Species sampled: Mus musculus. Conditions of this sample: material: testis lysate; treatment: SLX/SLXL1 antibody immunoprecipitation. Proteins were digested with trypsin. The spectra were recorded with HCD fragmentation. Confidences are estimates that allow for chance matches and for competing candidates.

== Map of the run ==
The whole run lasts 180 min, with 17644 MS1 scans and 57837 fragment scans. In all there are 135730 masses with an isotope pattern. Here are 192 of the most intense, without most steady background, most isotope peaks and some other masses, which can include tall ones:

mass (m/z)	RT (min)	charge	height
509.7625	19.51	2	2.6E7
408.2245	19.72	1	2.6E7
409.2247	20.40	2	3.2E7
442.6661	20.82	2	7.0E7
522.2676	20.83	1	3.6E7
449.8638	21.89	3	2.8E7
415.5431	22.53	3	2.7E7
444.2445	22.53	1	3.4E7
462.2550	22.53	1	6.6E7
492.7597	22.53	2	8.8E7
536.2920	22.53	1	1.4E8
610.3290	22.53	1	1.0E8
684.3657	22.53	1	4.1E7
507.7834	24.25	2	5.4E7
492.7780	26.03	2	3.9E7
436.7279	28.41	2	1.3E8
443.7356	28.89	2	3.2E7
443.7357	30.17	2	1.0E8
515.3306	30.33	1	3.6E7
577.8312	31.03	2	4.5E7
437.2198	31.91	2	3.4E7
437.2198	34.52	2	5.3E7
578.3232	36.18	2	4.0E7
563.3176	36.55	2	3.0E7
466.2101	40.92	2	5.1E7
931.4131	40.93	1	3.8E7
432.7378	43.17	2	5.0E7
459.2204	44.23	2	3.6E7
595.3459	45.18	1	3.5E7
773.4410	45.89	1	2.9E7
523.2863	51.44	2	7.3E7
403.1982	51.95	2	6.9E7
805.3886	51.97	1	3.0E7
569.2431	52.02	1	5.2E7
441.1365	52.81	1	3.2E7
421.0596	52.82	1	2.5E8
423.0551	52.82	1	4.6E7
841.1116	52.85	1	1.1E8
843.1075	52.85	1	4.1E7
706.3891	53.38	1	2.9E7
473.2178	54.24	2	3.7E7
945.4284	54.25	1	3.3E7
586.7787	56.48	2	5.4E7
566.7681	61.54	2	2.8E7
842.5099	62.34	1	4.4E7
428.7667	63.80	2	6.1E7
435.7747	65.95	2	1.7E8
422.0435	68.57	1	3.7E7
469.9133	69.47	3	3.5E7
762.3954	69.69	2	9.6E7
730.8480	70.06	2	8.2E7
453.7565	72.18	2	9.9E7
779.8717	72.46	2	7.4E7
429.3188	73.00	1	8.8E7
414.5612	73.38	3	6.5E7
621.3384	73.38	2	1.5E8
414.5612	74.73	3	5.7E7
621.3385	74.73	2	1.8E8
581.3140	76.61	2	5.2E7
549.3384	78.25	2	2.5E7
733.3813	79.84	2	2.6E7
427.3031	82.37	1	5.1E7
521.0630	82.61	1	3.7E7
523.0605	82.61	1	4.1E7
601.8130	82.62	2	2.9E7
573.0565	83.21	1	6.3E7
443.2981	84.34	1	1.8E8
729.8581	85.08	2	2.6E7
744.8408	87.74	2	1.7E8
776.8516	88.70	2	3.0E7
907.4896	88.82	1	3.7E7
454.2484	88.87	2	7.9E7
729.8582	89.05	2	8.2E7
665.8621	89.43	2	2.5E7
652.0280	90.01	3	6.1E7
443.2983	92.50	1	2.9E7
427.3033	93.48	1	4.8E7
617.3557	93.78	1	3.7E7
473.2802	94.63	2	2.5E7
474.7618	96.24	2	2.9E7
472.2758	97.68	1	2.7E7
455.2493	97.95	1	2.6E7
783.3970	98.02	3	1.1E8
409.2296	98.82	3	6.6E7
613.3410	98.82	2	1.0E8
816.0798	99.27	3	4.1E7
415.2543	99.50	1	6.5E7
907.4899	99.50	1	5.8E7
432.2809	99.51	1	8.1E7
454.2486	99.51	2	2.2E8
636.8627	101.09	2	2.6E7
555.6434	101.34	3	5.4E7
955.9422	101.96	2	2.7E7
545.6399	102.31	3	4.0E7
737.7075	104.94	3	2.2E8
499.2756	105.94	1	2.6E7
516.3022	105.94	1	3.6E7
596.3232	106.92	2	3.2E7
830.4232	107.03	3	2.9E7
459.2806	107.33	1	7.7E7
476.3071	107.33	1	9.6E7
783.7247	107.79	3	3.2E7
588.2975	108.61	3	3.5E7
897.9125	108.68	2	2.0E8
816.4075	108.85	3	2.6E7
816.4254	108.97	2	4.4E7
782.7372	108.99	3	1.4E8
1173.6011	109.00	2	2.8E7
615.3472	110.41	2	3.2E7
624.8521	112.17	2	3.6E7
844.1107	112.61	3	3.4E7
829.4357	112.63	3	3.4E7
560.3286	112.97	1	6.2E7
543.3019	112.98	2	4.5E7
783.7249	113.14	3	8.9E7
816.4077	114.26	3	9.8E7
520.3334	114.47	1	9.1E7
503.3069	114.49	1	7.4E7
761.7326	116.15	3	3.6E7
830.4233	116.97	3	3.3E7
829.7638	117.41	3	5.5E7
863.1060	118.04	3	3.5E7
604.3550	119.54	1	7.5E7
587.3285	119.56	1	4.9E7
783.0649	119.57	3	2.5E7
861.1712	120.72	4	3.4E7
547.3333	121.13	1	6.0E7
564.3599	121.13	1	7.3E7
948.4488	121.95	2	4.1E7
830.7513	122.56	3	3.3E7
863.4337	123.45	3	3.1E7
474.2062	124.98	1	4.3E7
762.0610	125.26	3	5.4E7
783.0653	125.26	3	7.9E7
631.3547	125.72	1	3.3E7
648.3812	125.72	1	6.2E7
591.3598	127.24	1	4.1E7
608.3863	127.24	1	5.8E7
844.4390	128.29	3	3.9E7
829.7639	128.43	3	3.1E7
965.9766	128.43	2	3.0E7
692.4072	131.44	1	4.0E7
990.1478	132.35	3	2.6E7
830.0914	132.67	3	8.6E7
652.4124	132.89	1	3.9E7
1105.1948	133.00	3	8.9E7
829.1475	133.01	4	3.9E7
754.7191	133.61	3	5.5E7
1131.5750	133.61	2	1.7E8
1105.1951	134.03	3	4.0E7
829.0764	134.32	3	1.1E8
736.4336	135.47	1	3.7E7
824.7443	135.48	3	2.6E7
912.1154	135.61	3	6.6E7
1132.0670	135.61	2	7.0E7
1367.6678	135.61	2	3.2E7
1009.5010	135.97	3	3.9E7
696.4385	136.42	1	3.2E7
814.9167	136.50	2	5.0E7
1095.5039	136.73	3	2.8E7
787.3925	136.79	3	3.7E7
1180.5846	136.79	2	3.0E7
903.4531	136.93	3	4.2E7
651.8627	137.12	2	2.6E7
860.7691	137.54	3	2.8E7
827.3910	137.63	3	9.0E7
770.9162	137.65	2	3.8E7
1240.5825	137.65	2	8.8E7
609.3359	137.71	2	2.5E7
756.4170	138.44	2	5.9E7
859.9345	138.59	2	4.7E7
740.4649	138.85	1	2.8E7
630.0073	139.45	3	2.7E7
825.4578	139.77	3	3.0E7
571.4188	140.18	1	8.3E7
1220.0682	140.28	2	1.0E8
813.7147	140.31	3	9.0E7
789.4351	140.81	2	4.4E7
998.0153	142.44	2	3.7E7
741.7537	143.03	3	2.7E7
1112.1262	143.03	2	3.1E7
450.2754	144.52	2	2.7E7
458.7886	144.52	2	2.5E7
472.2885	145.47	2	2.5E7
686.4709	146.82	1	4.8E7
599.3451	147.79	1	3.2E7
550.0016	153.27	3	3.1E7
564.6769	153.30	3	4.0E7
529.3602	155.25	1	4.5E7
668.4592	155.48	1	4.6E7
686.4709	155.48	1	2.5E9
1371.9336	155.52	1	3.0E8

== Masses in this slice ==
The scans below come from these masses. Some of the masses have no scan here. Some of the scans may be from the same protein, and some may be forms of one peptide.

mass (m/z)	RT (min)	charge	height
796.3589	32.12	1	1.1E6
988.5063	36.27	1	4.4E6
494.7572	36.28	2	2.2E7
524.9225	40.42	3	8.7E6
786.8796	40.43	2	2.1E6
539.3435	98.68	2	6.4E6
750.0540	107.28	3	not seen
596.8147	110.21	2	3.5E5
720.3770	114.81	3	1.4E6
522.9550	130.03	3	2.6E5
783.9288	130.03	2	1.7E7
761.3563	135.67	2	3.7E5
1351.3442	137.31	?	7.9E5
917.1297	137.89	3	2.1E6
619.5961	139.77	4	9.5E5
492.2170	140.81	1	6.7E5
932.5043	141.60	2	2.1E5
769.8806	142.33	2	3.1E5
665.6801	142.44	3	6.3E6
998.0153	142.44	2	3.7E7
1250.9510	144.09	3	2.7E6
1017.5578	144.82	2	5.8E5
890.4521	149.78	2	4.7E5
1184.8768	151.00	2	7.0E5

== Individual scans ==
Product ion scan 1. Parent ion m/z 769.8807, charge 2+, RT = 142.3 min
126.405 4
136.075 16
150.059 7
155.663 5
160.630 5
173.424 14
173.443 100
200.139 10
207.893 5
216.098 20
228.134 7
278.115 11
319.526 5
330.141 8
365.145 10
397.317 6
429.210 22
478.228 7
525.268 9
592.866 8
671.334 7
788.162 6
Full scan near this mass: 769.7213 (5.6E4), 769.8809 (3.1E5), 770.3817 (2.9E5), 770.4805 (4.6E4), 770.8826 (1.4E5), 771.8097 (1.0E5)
What each peak is: 150.059 y1 +M; 216.098 b2 +NT; 330.141 b3 +N; 429.210 b4 +V; 671.334 b6 +LE; 525.268 b5-NH3; 365.145 int SYN; 478.228 int LSYN; 136.075 imm. Y
Assignment: NTNVLEQLSYNIM
Confidence in the match: 0.90
Next best: none
Protein: a variant or close relative of Tudor domain-containing protein 6 (Tdrd6, P61407)

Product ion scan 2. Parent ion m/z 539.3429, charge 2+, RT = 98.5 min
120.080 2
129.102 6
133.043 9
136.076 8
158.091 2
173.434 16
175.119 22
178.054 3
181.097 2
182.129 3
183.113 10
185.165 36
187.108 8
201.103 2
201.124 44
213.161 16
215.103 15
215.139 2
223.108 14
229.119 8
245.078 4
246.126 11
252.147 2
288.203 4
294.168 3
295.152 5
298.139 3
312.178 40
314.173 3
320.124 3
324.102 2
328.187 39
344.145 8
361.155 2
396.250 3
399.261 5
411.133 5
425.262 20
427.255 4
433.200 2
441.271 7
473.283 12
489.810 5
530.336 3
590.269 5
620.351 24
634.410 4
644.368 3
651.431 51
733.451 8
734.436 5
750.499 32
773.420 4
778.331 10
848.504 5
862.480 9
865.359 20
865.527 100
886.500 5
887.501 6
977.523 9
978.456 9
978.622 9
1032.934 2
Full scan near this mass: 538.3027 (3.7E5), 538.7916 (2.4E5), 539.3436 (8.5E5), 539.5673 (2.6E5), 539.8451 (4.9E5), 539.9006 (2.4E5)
What each peak is: 175.119 y1 +R; 312.178 y2 +H; 425.262 y3 +L; 651.431 y5 +LL; 750.499 y6 +V; 865.527 y7 +D; 489.810 y8++ +L; 213.161 b2 +VL; 328.187 b3 +D; 427.255 b4 +V; 158.091 y1-NH3; 294.168 y2-H2O; 295.152 y2-NH3; 634.410 y5-NH3; 848.504 y7-NH3; 185.165 a2; 399.261 a4; 530.336 precursor-H2O++; 187.108 int DV-CO; 201.124 int LD-CO; 215.103 int DV; 229.119 int LD; 441.271 int LDVL
Assignment: VLDVLLLHR
Confidence in the match: 0.99
Next best: none
Protein: Tudor domain-containing protein 6 (Tdrd6, P61407)

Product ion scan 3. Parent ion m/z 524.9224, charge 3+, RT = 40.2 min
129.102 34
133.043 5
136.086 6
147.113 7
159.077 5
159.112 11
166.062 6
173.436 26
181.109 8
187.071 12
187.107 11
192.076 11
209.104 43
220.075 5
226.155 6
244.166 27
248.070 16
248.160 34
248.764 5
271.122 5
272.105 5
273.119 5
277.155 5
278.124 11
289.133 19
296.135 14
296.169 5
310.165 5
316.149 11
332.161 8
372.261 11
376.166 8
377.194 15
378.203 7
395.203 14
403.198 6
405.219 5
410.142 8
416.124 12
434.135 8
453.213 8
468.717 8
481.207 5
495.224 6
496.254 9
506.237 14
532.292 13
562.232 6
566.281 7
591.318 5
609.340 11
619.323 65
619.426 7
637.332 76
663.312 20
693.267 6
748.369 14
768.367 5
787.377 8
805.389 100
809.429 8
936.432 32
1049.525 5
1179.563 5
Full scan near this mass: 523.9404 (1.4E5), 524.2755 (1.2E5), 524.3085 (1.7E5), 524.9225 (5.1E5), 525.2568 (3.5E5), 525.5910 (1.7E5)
What each peak is: 147.113 y1 +K; 244.166 y2 +P; 372.261 y3 +K; 532.292 y4 +C(cam); 619.323 y5 +S; 310.165 y5++; 748.369 y6 +E; 805.389 y7 +G; 403.198 y7++; 936.432 y8 +M; 468.717 y8++; 1049.525 y9 +I; 209.104 b2 +AH; 296.135 b3 +S; 395.203 b4 +V; 637.332 b6 +EI; 768.367 b7 +M; 129.102 y1-H2O; 226.155 y2-H2O; 787.377 y7-H2O; 278.124 b3-H2O; 377.194 b4-H2O; 506.237 b5-H2O; 181.109 a2; 609.340 a6; 159.077 int GE-CO; 159.112 int SV-CO; 187.071 int GE; 187.107 int SV; 220.075 int SC(cam)-CO; 248.070 int SC(cam); 289.133 int C(cam)K; 316.149 int SVE; 376.166 int SC(cam)K; 434.135 int GESC(cam); 453.213 int HSVE; 133.043 imm. C(cam)
Assignment: AHSVEIMGESC(cam)KPK
Confidence in the match: 0.99
Next best: none
Protein: a variant or close relative of Tudor domain-containing protein 6 (Tdrd6, P61407)

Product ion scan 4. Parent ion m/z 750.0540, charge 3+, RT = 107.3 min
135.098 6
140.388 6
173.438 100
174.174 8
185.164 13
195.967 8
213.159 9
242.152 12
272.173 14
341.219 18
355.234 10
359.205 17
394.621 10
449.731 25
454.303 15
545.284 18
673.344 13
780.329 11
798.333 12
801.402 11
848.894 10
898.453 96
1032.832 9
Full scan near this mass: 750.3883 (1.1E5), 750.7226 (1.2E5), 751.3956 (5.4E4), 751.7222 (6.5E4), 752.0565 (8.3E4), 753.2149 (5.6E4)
What each peak is: 272.173 y2 +PR; 359.205 y3 +S; 545.284 y4 +W; 673.344 y5 +Q; 801.402 y6 +Q; 898.453 y7 +P; 449.731 y7++; 213.159 b2 +VL; 341.219 b4 +AG; 454.303 b5 +L; 185.164 a2; 242.152 int LAG; 355.234 int LAGL
Assignment: VLAGLVPAGGGGTGGGEPQQWSPR
Confidence in the match: 0.90
Next best: none
Protein: Tudor domain-containing protein 6 (Tdrd6, P61407)

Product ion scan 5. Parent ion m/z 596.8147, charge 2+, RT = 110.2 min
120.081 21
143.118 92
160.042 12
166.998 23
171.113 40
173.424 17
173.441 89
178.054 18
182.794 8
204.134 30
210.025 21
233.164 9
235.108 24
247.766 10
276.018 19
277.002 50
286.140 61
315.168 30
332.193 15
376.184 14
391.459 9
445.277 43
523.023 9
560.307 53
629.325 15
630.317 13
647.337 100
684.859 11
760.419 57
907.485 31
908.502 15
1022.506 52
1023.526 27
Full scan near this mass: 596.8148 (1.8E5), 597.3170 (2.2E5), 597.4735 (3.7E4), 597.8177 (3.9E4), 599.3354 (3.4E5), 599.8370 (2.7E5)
What each peak is: 204.134 y2 +GK; 332.193 y3 +Q; 445.277 y4 +L; 560.307 y5 +N(deam); 647.337 y6 +S; 760.419 y7 +L; 907.485 y8 +F; 1022.506 y9 +D; 171.113 b2 +AV; 286.140 b3 +D; 315.168 y3-NH3; 629.325 y6-H2O; 143.118 a2; 376.184 int DFL; 120.081 imm. F
Assignment: AVDFLSN(deam)LQGK
Confidence in the match: 0.98
Next best: none
Protein: Tudor domain-containing protein 6 (Tdrd6, P61407)

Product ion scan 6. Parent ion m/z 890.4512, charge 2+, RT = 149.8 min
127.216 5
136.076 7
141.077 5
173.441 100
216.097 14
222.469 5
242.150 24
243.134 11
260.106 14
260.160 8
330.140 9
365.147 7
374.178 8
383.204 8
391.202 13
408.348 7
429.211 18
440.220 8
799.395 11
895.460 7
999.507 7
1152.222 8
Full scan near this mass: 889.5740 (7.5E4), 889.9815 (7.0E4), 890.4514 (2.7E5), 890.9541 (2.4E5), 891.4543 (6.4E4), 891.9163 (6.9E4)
Against scan 1, this peptide measures about 241.14 Da heavier. The peaks in common include scan 1's b2, b3 and b4. Shifted by that mass: that scan's y1 to 391.202 (y3 here).
What each peak is: 260.160 y2 +QL; 391.202 y3 +M; 216.097 b2 +NT; 330.140 b3 +N; 429.211 b4 +V; 799.395 b7 +LEQ; 999.507 b9 +LS; 242.150 y2-H2O; 243.134 y2-NH3; 374.178 y3-NH3; 895.460 b8-NH3; 365.147 int SYN; 136.076 imm. Y
Assignment: NTNVLEQLSYNIMQL
Confidence in the match: 0.99
Next best: none
Protein: a variant or close relative of Tudor domain-containing protein 6 (Tdrd6, P61407)

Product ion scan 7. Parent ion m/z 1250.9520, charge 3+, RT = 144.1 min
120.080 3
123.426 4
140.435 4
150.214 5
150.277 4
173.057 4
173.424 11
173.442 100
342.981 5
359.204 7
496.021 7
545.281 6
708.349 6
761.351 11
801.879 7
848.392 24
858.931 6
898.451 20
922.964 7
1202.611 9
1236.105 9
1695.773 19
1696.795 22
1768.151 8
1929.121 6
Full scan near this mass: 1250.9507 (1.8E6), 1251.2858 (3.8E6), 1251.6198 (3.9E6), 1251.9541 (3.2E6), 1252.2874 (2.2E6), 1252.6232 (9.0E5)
Against scan 4, this peptide measures about 1502.69 Da heavier. Shared peaks include scan 4's y3, y4 and y7.
What each peak is: 359.204 y3 +SPR; 545.281 y4 +W; 898.451 y7 +PQQ; 1695.773 y18; 848.392 y18++; 761.351 b6; 801.879 b14++; 1696.795 b34++; 120.080 imm. F
Assignment: SEFFHLPSEVLGC(cam)VLAGLVPAGGGGTGGGEPQQWSPR
Confidence in the match: 0.60
Next best: none
Protein: Tudor domain-containing protein 6 (Tdrd6, P61407), if the peptide is right

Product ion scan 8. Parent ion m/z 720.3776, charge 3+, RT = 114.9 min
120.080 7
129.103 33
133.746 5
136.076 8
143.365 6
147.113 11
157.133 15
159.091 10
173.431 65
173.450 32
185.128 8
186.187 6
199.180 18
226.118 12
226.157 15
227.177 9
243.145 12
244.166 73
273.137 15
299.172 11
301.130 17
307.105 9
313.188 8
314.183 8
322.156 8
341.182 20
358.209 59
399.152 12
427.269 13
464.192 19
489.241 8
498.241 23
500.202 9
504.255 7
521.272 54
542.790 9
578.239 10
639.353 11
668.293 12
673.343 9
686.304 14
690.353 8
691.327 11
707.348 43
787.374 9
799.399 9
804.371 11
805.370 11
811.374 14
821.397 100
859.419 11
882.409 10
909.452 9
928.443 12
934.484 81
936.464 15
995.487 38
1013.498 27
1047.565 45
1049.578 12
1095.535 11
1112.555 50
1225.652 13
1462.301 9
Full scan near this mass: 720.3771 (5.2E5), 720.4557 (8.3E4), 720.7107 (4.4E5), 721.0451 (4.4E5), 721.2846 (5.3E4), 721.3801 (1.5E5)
What each peak is: 147.113 y1 +K; 244.166 y2 +P; 358.209 y3 +N; 521.272 y4 +Y; 707.348 y5 +W; 821.397 y6 +N; 934.484 y7 +L; 1047.565 y8 +L; 185.128 b2 +IA; 299.172 b3 +N; 427.269 b4 +K; 639.353 b6 +PN(deam); 1013.498 b10; 1112.555 b11 +V; 1225.652 b12 +L; 129.103 y1-H2O; 226.157 y2-H2O; 341.182 y3-NH3; 504.255 y4-NH3; 804.371 y6-NH3; 995.487 b10-H2O; 498.241 b10-H2O++; 1095.535 b11-NH3; 157.133 a2; 199.180 int LL-CO; 227.177 int LL; 243.145 int NK; 273.137 int NW-CO; 301.130 int NW; 314.183 int ANK; 399.152 int PN(deam)AD; 464.192 int NWY; 500.202 int PN(deam)ADT; 578.239 int NWYN; 136.076 imm. Y; 159.091 imm. W; 805.370 y6-NH3 M+1
Assignment: IANKPN(deam)ADTSVLLNWYNPK
Confidence in the match: 0.95
Next best: none
Protein: a variant or close relative of Tudor domain-containing protein 6 (Tdrd6, P61407)

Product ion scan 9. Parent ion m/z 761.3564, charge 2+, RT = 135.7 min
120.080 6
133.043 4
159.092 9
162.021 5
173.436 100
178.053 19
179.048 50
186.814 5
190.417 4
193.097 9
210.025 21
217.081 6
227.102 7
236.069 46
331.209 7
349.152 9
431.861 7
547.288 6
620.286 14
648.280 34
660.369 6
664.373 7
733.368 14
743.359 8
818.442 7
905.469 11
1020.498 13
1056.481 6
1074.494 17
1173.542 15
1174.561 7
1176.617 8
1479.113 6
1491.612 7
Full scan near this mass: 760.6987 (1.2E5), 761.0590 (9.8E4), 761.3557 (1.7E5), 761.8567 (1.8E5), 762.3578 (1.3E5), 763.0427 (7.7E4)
What each peak is: 179.048 y1 +C(cam); 236.069 y2 +G; 349.152 y3 +L; 217.081 b2 +SE; 648.280 b5 +FFH; 1074.494 b9; 1173.542 b10 +V; 743.359 b6-H2O; 1056.481 b9-H2O; 620.286 a5; 120.080 imm. F; 133.043 imm. C(cam)
Assignment: SEFFHLPSEVLGC(cam)
Confidence in the match: 0.99
Next best: none
Protein: Tudor domain-containing protein 6 (Tdrd6, P61407)

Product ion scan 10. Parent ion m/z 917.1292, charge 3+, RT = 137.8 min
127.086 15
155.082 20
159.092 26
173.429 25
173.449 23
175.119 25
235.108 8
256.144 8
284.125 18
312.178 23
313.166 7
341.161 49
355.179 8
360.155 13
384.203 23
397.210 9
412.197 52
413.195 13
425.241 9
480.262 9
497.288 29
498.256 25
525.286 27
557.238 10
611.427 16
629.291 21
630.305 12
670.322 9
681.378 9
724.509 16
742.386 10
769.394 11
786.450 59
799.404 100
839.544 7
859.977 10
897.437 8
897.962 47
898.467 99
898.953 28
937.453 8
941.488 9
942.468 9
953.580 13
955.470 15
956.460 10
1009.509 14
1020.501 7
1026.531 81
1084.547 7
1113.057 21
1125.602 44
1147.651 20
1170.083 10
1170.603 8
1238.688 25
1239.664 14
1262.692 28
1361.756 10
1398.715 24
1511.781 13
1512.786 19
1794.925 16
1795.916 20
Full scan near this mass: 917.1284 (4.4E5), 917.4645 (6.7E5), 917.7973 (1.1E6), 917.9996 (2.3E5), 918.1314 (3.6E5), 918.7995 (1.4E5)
What each peak is: 175.119 y1 +R; 312.178 y2 +H; 498.256 y3 +W; 629.291 y4 +M; 742.386 y5 +L; 799.404 y6 +G; 898.467 y7 +V; 1026.531 y8 +Q; 1125.602 y9 +V; 1238.688 y10 +L; 1398.715 y11 +C(cam); 1511.781 y12 +L; 1794.925 y15 +PGE; 897.962 y15++; 941.488 y16++ +S; 1020.501 y18++ +SA; 1084.547 y20++ +GA; 1113.057 y21++ +G; 155.082 b2 +GP; 341.161 b3 +W; 412.197 b4 +A; 525.286 b5 +L; 955.470 b11; 1009.509 y8-NH3; 937.453 b11-H2O; 127.086 a2; 313.166 a3; 384.203 a4; 497.288 a5; 284.125 int PGE; 355.179 int PWA; 397.210 int PGEL; 557.238 int PGELC(cam); 670.322 int PGELC(cam)L; 159.092 imm. W; 1512.786 y12 M+1; 1795.916 y15 M+1
Assignment: GPWALGGASASPGELC(cam)LVQVGLMWHR
Confidence in the match: 0.99
Next best: none
Protein: Tudor domain-containing protein 6 (Tdrd6, P61407)

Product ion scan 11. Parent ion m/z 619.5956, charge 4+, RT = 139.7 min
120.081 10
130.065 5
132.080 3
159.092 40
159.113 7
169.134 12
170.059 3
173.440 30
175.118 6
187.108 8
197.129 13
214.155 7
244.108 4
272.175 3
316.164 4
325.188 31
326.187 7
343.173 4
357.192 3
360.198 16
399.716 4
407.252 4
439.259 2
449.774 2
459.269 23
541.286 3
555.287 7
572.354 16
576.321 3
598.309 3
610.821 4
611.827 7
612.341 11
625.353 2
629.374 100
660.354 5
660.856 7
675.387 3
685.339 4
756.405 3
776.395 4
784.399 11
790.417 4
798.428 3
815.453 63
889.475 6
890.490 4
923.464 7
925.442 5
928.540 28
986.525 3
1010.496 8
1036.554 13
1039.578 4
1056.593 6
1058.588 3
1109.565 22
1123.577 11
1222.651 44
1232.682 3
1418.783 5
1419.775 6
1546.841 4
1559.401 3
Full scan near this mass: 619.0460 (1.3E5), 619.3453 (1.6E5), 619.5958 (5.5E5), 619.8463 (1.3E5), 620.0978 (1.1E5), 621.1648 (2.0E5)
What each peak is: 175.118 y1 +R; 360.198 y3 +GQ; 459.269 y4 +V; 572.354 y5 +L; 629.374 y6 +G; 815.453 y7 +W; 928.540 y8 +L; 1056.593 y9 +Q; 187.108 b2 +VS; 784.399 b7; 1010.496 b9 +PE; 1109.565 b10 +V; 555.287 b10++; 1222.651 b11 +I; 611.827 b11++; 660.354 b12++ +P; 1418.783 b13 +V; 1546.841 b14 +Q; 343.173 y3-NH3; 612.341 y6-NH3; 798.428 y7-NH3; 399.716 y7-NH3++; 1039.578 y9-NH3; 316.164 b3-H2O; 159.113 a2; 756.405 a7; 169.134 int PV-CO; 197.129 int PV; 244.108 int WG; 325.188 int PVQ; 357.192 int LWG; 439.259 int PEVI; 120.081 imm. F; 159.092 imm. W; 660.856 b12++ M+1; 1419.775 b13 M+1
Assignment: VSFVDVHPEVIPVQLWGLVGQR with an M+1 precursor
Confidence in the match: 0.99
Next best: none
Protein: Tudor domain-containing protein 6 (Tdrd6, P61407)

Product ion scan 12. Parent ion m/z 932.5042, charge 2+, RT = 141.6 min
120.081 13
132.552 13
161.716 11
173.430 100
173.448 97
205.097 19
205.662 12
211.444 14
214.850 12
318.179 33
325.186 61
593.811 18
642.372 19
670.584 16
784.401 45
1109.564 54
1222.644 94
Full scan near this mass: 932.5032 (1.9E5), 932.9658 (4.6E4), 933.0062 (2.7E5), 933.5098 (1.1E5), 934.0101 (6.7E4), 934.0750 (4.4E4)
What each peak is: 205.097 y1 +W; 318.179 y2 +L; 642.372 y5 +PVQ; 784.401 b7; 1109.564 b10 +PEV; 1222.644 b11 +I; 325.186 int PVQ; 120.081 imm. F
Assignment: VSFVDVHPEVIPVQLW
Confidence in the match: 0.90
Next best: none
Protein: Tudor domain-containing protein 6 (Tdrd6, P61407)

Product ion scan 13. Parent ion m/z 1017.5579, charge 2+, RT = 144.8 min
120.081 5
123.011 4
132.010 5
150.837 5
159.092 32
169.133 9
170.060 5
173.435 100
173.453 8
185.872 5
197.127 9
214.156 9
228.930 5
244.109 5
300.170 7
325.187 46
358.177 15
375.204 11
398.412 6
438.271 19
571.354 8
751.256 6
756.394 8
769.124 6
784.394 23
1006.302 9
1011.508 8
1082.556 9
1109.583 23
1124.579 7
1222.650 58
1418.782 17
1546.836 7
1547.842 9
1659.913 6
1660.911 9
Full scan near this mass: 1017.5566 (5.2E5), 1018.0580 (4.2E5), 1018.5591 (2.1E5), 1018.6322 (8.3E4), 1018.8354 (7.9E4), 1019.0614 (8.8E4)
Against scan 12, this peptide measures about 170.11 Da heavier. Shared peaks include that scan's b7, b10 and b11. Moved by the same mass: that scan's y1 to 375.204 (y3 here).
What each peak is: 375.204 y3 +WGL; 784.394 b7; 1109.583 b10 +PEV; 1222.650 b11 +I; 1418.782 b13 +PV; 1546.836 b14 +Q; 1659.913 b15 +L; 325.187 int PVQ; 438.271 int IPVQ; 120.081 imm. F; 159.092 imm. W; 1547.842 b14 M+1; 1660.911 b15 M+1
Assignment: VSFVDVHPEVIPVQLWGL
Confidence in the match: 0.90
Next best: none
Protein: Tudor domain-containing protein 6 (Tdrd6, P61407)

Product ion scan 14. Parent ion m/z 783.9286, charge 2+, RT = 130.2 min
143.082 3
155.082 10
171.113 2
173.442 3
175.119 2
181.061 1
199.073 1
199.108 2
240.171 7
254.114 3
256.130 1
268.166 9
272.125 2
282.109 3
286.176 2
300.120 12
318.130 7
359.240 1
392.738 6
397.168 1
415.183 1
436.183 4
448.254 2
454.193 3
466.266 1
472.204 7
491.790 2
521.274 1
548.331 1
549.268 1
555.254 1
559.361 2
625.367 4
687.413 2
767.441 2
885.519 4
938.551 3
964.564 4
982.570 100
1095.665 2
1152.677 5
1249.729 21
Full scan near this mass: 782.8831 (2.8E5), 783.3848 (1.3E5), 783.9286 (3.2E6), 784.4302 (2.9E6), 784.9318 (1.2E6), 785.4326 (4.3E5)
What each peak is: 175.119 y1 +R; 359.240 y3 +AL; 559.361 y5 +SL; 687.413 y7 +GA; 392.738 y8++ +P; 885.519 y9 +T; 982.570 y10 +P; 491.790 y10++; 548.331 y11++ +L; 1152.677 y12 +G; 1249.729 y13 +P; 625.367 y13++; 318.130 b3 +(ac)-SST; 415.183 b4 +P; 472.204 b5 +G; 767.441 y8-NH3; 964.564 y10-H2O; 199.073 b2-H2O; 300.120 b3-H2O; 454.193 b5-H2O; 155.082 int PG; 171.113 int GL; 199.108 int TP; 256.130 int TPG; 268.166 int PGL; 466.266 int PGLPT
Assignment: (ac)-SSTPGLPTPGASLALR
Confidence in the match: 0.99
Next best: none
Protein: Tudor domain-containing protein 6 (Tdrd6, P61407)

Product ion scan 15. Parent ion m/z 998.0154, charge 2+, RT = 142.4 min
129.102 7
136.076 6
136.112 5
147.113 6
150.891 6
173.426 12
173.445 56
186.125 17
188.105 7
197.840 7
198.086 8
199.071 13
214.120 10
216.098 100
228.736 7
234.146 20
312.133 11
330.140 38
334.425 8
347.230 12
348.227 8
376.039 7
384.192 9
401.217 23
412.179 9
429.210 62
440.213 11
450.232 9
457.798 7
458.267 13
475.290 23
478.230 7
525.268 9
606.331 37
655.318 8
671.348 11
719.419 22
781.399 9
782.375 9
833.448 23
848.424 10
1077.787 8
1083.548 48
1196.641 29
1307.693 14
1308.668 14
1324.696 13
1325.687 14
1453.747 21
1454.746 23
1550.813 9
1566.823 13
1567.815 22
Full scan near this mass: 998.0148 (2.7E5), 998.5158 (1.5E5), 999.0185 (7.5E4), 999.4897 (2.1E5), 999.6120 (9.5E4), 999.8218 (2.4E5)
Compared with scan 6, the neutral mass is about 215.13 Da heavier. Shared peaks include that scan's b2, b3 and b4. Shifted by that mass: scan 6's y2 to 475.290 (y4 here), y3 to 606.331 (y5 here).
What each peak is: 147.113 y1 +K; 234.146 y2 +S; 347.230 y3 +L; 475.290 y4 +Q; 606.331 y5 +M; 719.419 y6 +I; 833.448 y7 +N; 1083.548 y9 +SY; 1196.641 y10 +L; 1324.696 y11 +Q; 1453.747 y12 +E; 1566.823 y13 +L; 216.098 b2 +NT; 330.140 b3 +N; 429.210 b4 +V; 129.102 y1-H2O; 458.267 y4-NH3; 198.086 b2-H2O; 199.071 b2-NH3; 312.133 b3-H2O; 412.179 b4-NH3; 525.268 b5-NH3; 782.375 b7-NH3; 188.105 a2; 401.217 a4; 186.125 int NV-CO; 214.120 int NV; 478.230 int LSYN; 136.076 imm. Y; 1454.746 y12 M+1; 1567.815 y13 M+1
Assignment: NTNVLEQLSYNIMQLSK
Confidence in the match: 0.99
Next best: none
Protein: a variant or close relative of Tudor domain-containing protein 6 (Tdrd6, P61407)

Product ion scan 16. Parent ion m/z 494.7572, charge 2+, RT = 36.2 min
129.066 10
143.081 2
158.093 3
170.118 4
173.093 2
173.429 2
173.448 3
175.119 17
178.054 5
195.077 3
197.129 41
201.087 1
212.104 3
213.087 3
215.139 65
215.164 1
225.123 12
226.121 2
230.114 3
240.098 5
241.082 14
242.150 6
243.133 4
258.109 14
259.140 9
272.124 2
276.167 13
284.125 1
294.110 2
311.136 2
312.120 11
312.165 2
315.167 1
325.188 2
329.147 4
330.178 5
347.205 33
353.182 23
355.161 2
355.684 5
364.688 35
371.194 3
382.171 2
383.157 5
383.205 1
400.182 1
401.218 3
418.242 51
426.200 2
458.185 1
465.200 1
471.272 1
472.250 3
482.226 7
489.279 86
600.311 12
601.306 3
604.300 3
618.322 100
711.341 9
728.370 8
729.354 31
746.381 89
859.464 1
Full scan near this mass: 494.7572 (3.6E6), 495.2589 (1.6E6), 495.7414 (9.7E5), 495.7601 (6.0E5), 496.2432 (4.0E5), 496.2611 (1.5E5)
What each peak is: 175.119 y1 +R; 276.167 y2 +T; 347.205 y3 +A; 418.242 y4 +A; 489.279 y5 +A; 618.322 y6 +E; 746.381 y7 +Q; 859.464 y8 +I; 243.133 b2 +EI; 371.194 b3 +Q; 158.093 y1-NH3; 259.140 y2-NH3; 330.178 y3-NH3; 401.218 y4-NH3; 471.272 y5-H2O; 472.250 y5-NH3; 600.311 y6-H2O; 728.370 y7-H2O; 729.354 y7-NH3; 364.688 y7-H2O++; 225.123 b2-H2O; 353.182 b3-H2O; 482.226 b4-H2O; 215.139 a2; 143.081 int AA; 173.093 int AT; 201.087 int EA; 230.114 int QE-CO; 240.098 int QE-H2O; 242.150 int IQ; 258.109 int QE; 272.124 int EAA; 311.136 int QEA-H2O; 315.167 int AAAT; 329.147 int QEA; 400.182 int QEAA
Assignment: EIQEAAATR
Confidence in the match: 0.99
Next best: none
Protein: Tudor domain-containing protein 6 (Tdrd6, P61407)

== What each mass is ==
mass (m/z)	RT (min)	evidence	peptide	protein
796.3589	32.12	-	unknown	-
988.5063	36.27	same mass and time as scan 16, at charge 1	EIQEAAATR	Tdrd6
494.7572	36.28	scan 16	EIQEAAATR	Tdrd6
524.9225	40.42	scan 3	AHSVEIMGESC(cam)KPK	a variant or close relative of Tdrd6
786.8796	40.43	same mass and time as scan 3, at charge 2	AHSVEIMGESC(cam)KPK	a variant or close relative of Tdrd6
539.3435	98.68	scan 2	VLDVLLLHR	Tdrd6
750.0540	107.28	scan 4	VLAGLVPAGGGGTGGGEPQQWSPR	Tdrd6
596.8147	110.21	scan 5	AVDFLSN(deam)LQGK	Tdrd6
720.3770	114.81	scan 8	IANKPN(deam)ADTSVLLNWYNPK	a variant or close relative of Tdrd6
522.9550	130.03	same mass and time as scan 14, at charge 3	(ac)-SSTPGLPTPGASLALR	Tdrd6
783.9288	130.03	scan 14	(ac)-SSTPGLPTPGASLALR	Tdrd6
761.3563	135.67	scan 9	SEFFHLPSEVLGC(cam)	Tdrd6
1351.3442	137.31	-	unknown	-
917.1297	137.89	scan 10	GPWALGGASASPGELC(cam)LVQVGLMWHR	Tdrd6
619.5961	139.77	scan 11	VSFVDVHPEVIPVQLWGLVGQR with an M+1 precursor	Tdrd6
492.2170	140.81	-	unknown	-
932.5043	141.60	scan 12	VSFVDVHPEVIPVQLW	Tdrd6
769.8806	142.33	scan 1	NTNVLEQLSYNIM	a variant or close relative of Tdrd6
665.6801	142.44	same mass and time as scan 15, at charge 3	NTNVLEQLSYNIMQLSK	a variant or close relative of Tdrd6
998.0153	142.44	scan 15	NTNVLEQLSYNIMQLSK	a variant or close relative of Tdrd6
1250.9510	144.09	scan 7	SEFFHLPSEVLGC(cam)VLAGLVPAGGGGTGGGEPQQWSPR (uncertain)	Tdrd6, if the peptide is right
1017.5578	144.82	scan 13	VSFVDVHPEVIPVQLWGL	Tdrd6
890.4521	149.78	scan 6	NTNVLEQLSYNIMQL	a variant or close relative of Tdrd6
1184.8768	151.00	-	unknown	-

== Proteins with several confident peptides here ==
- Scans 1, 2, 3, 4, 5, 6, 8, 9, 10, 11, 12, 13, 14, 15 and 16: 15 peptides of Tudor domain-containing protein 6 (Tdrd6, P61407) or of its close relatives. Scan 7 may belong here too.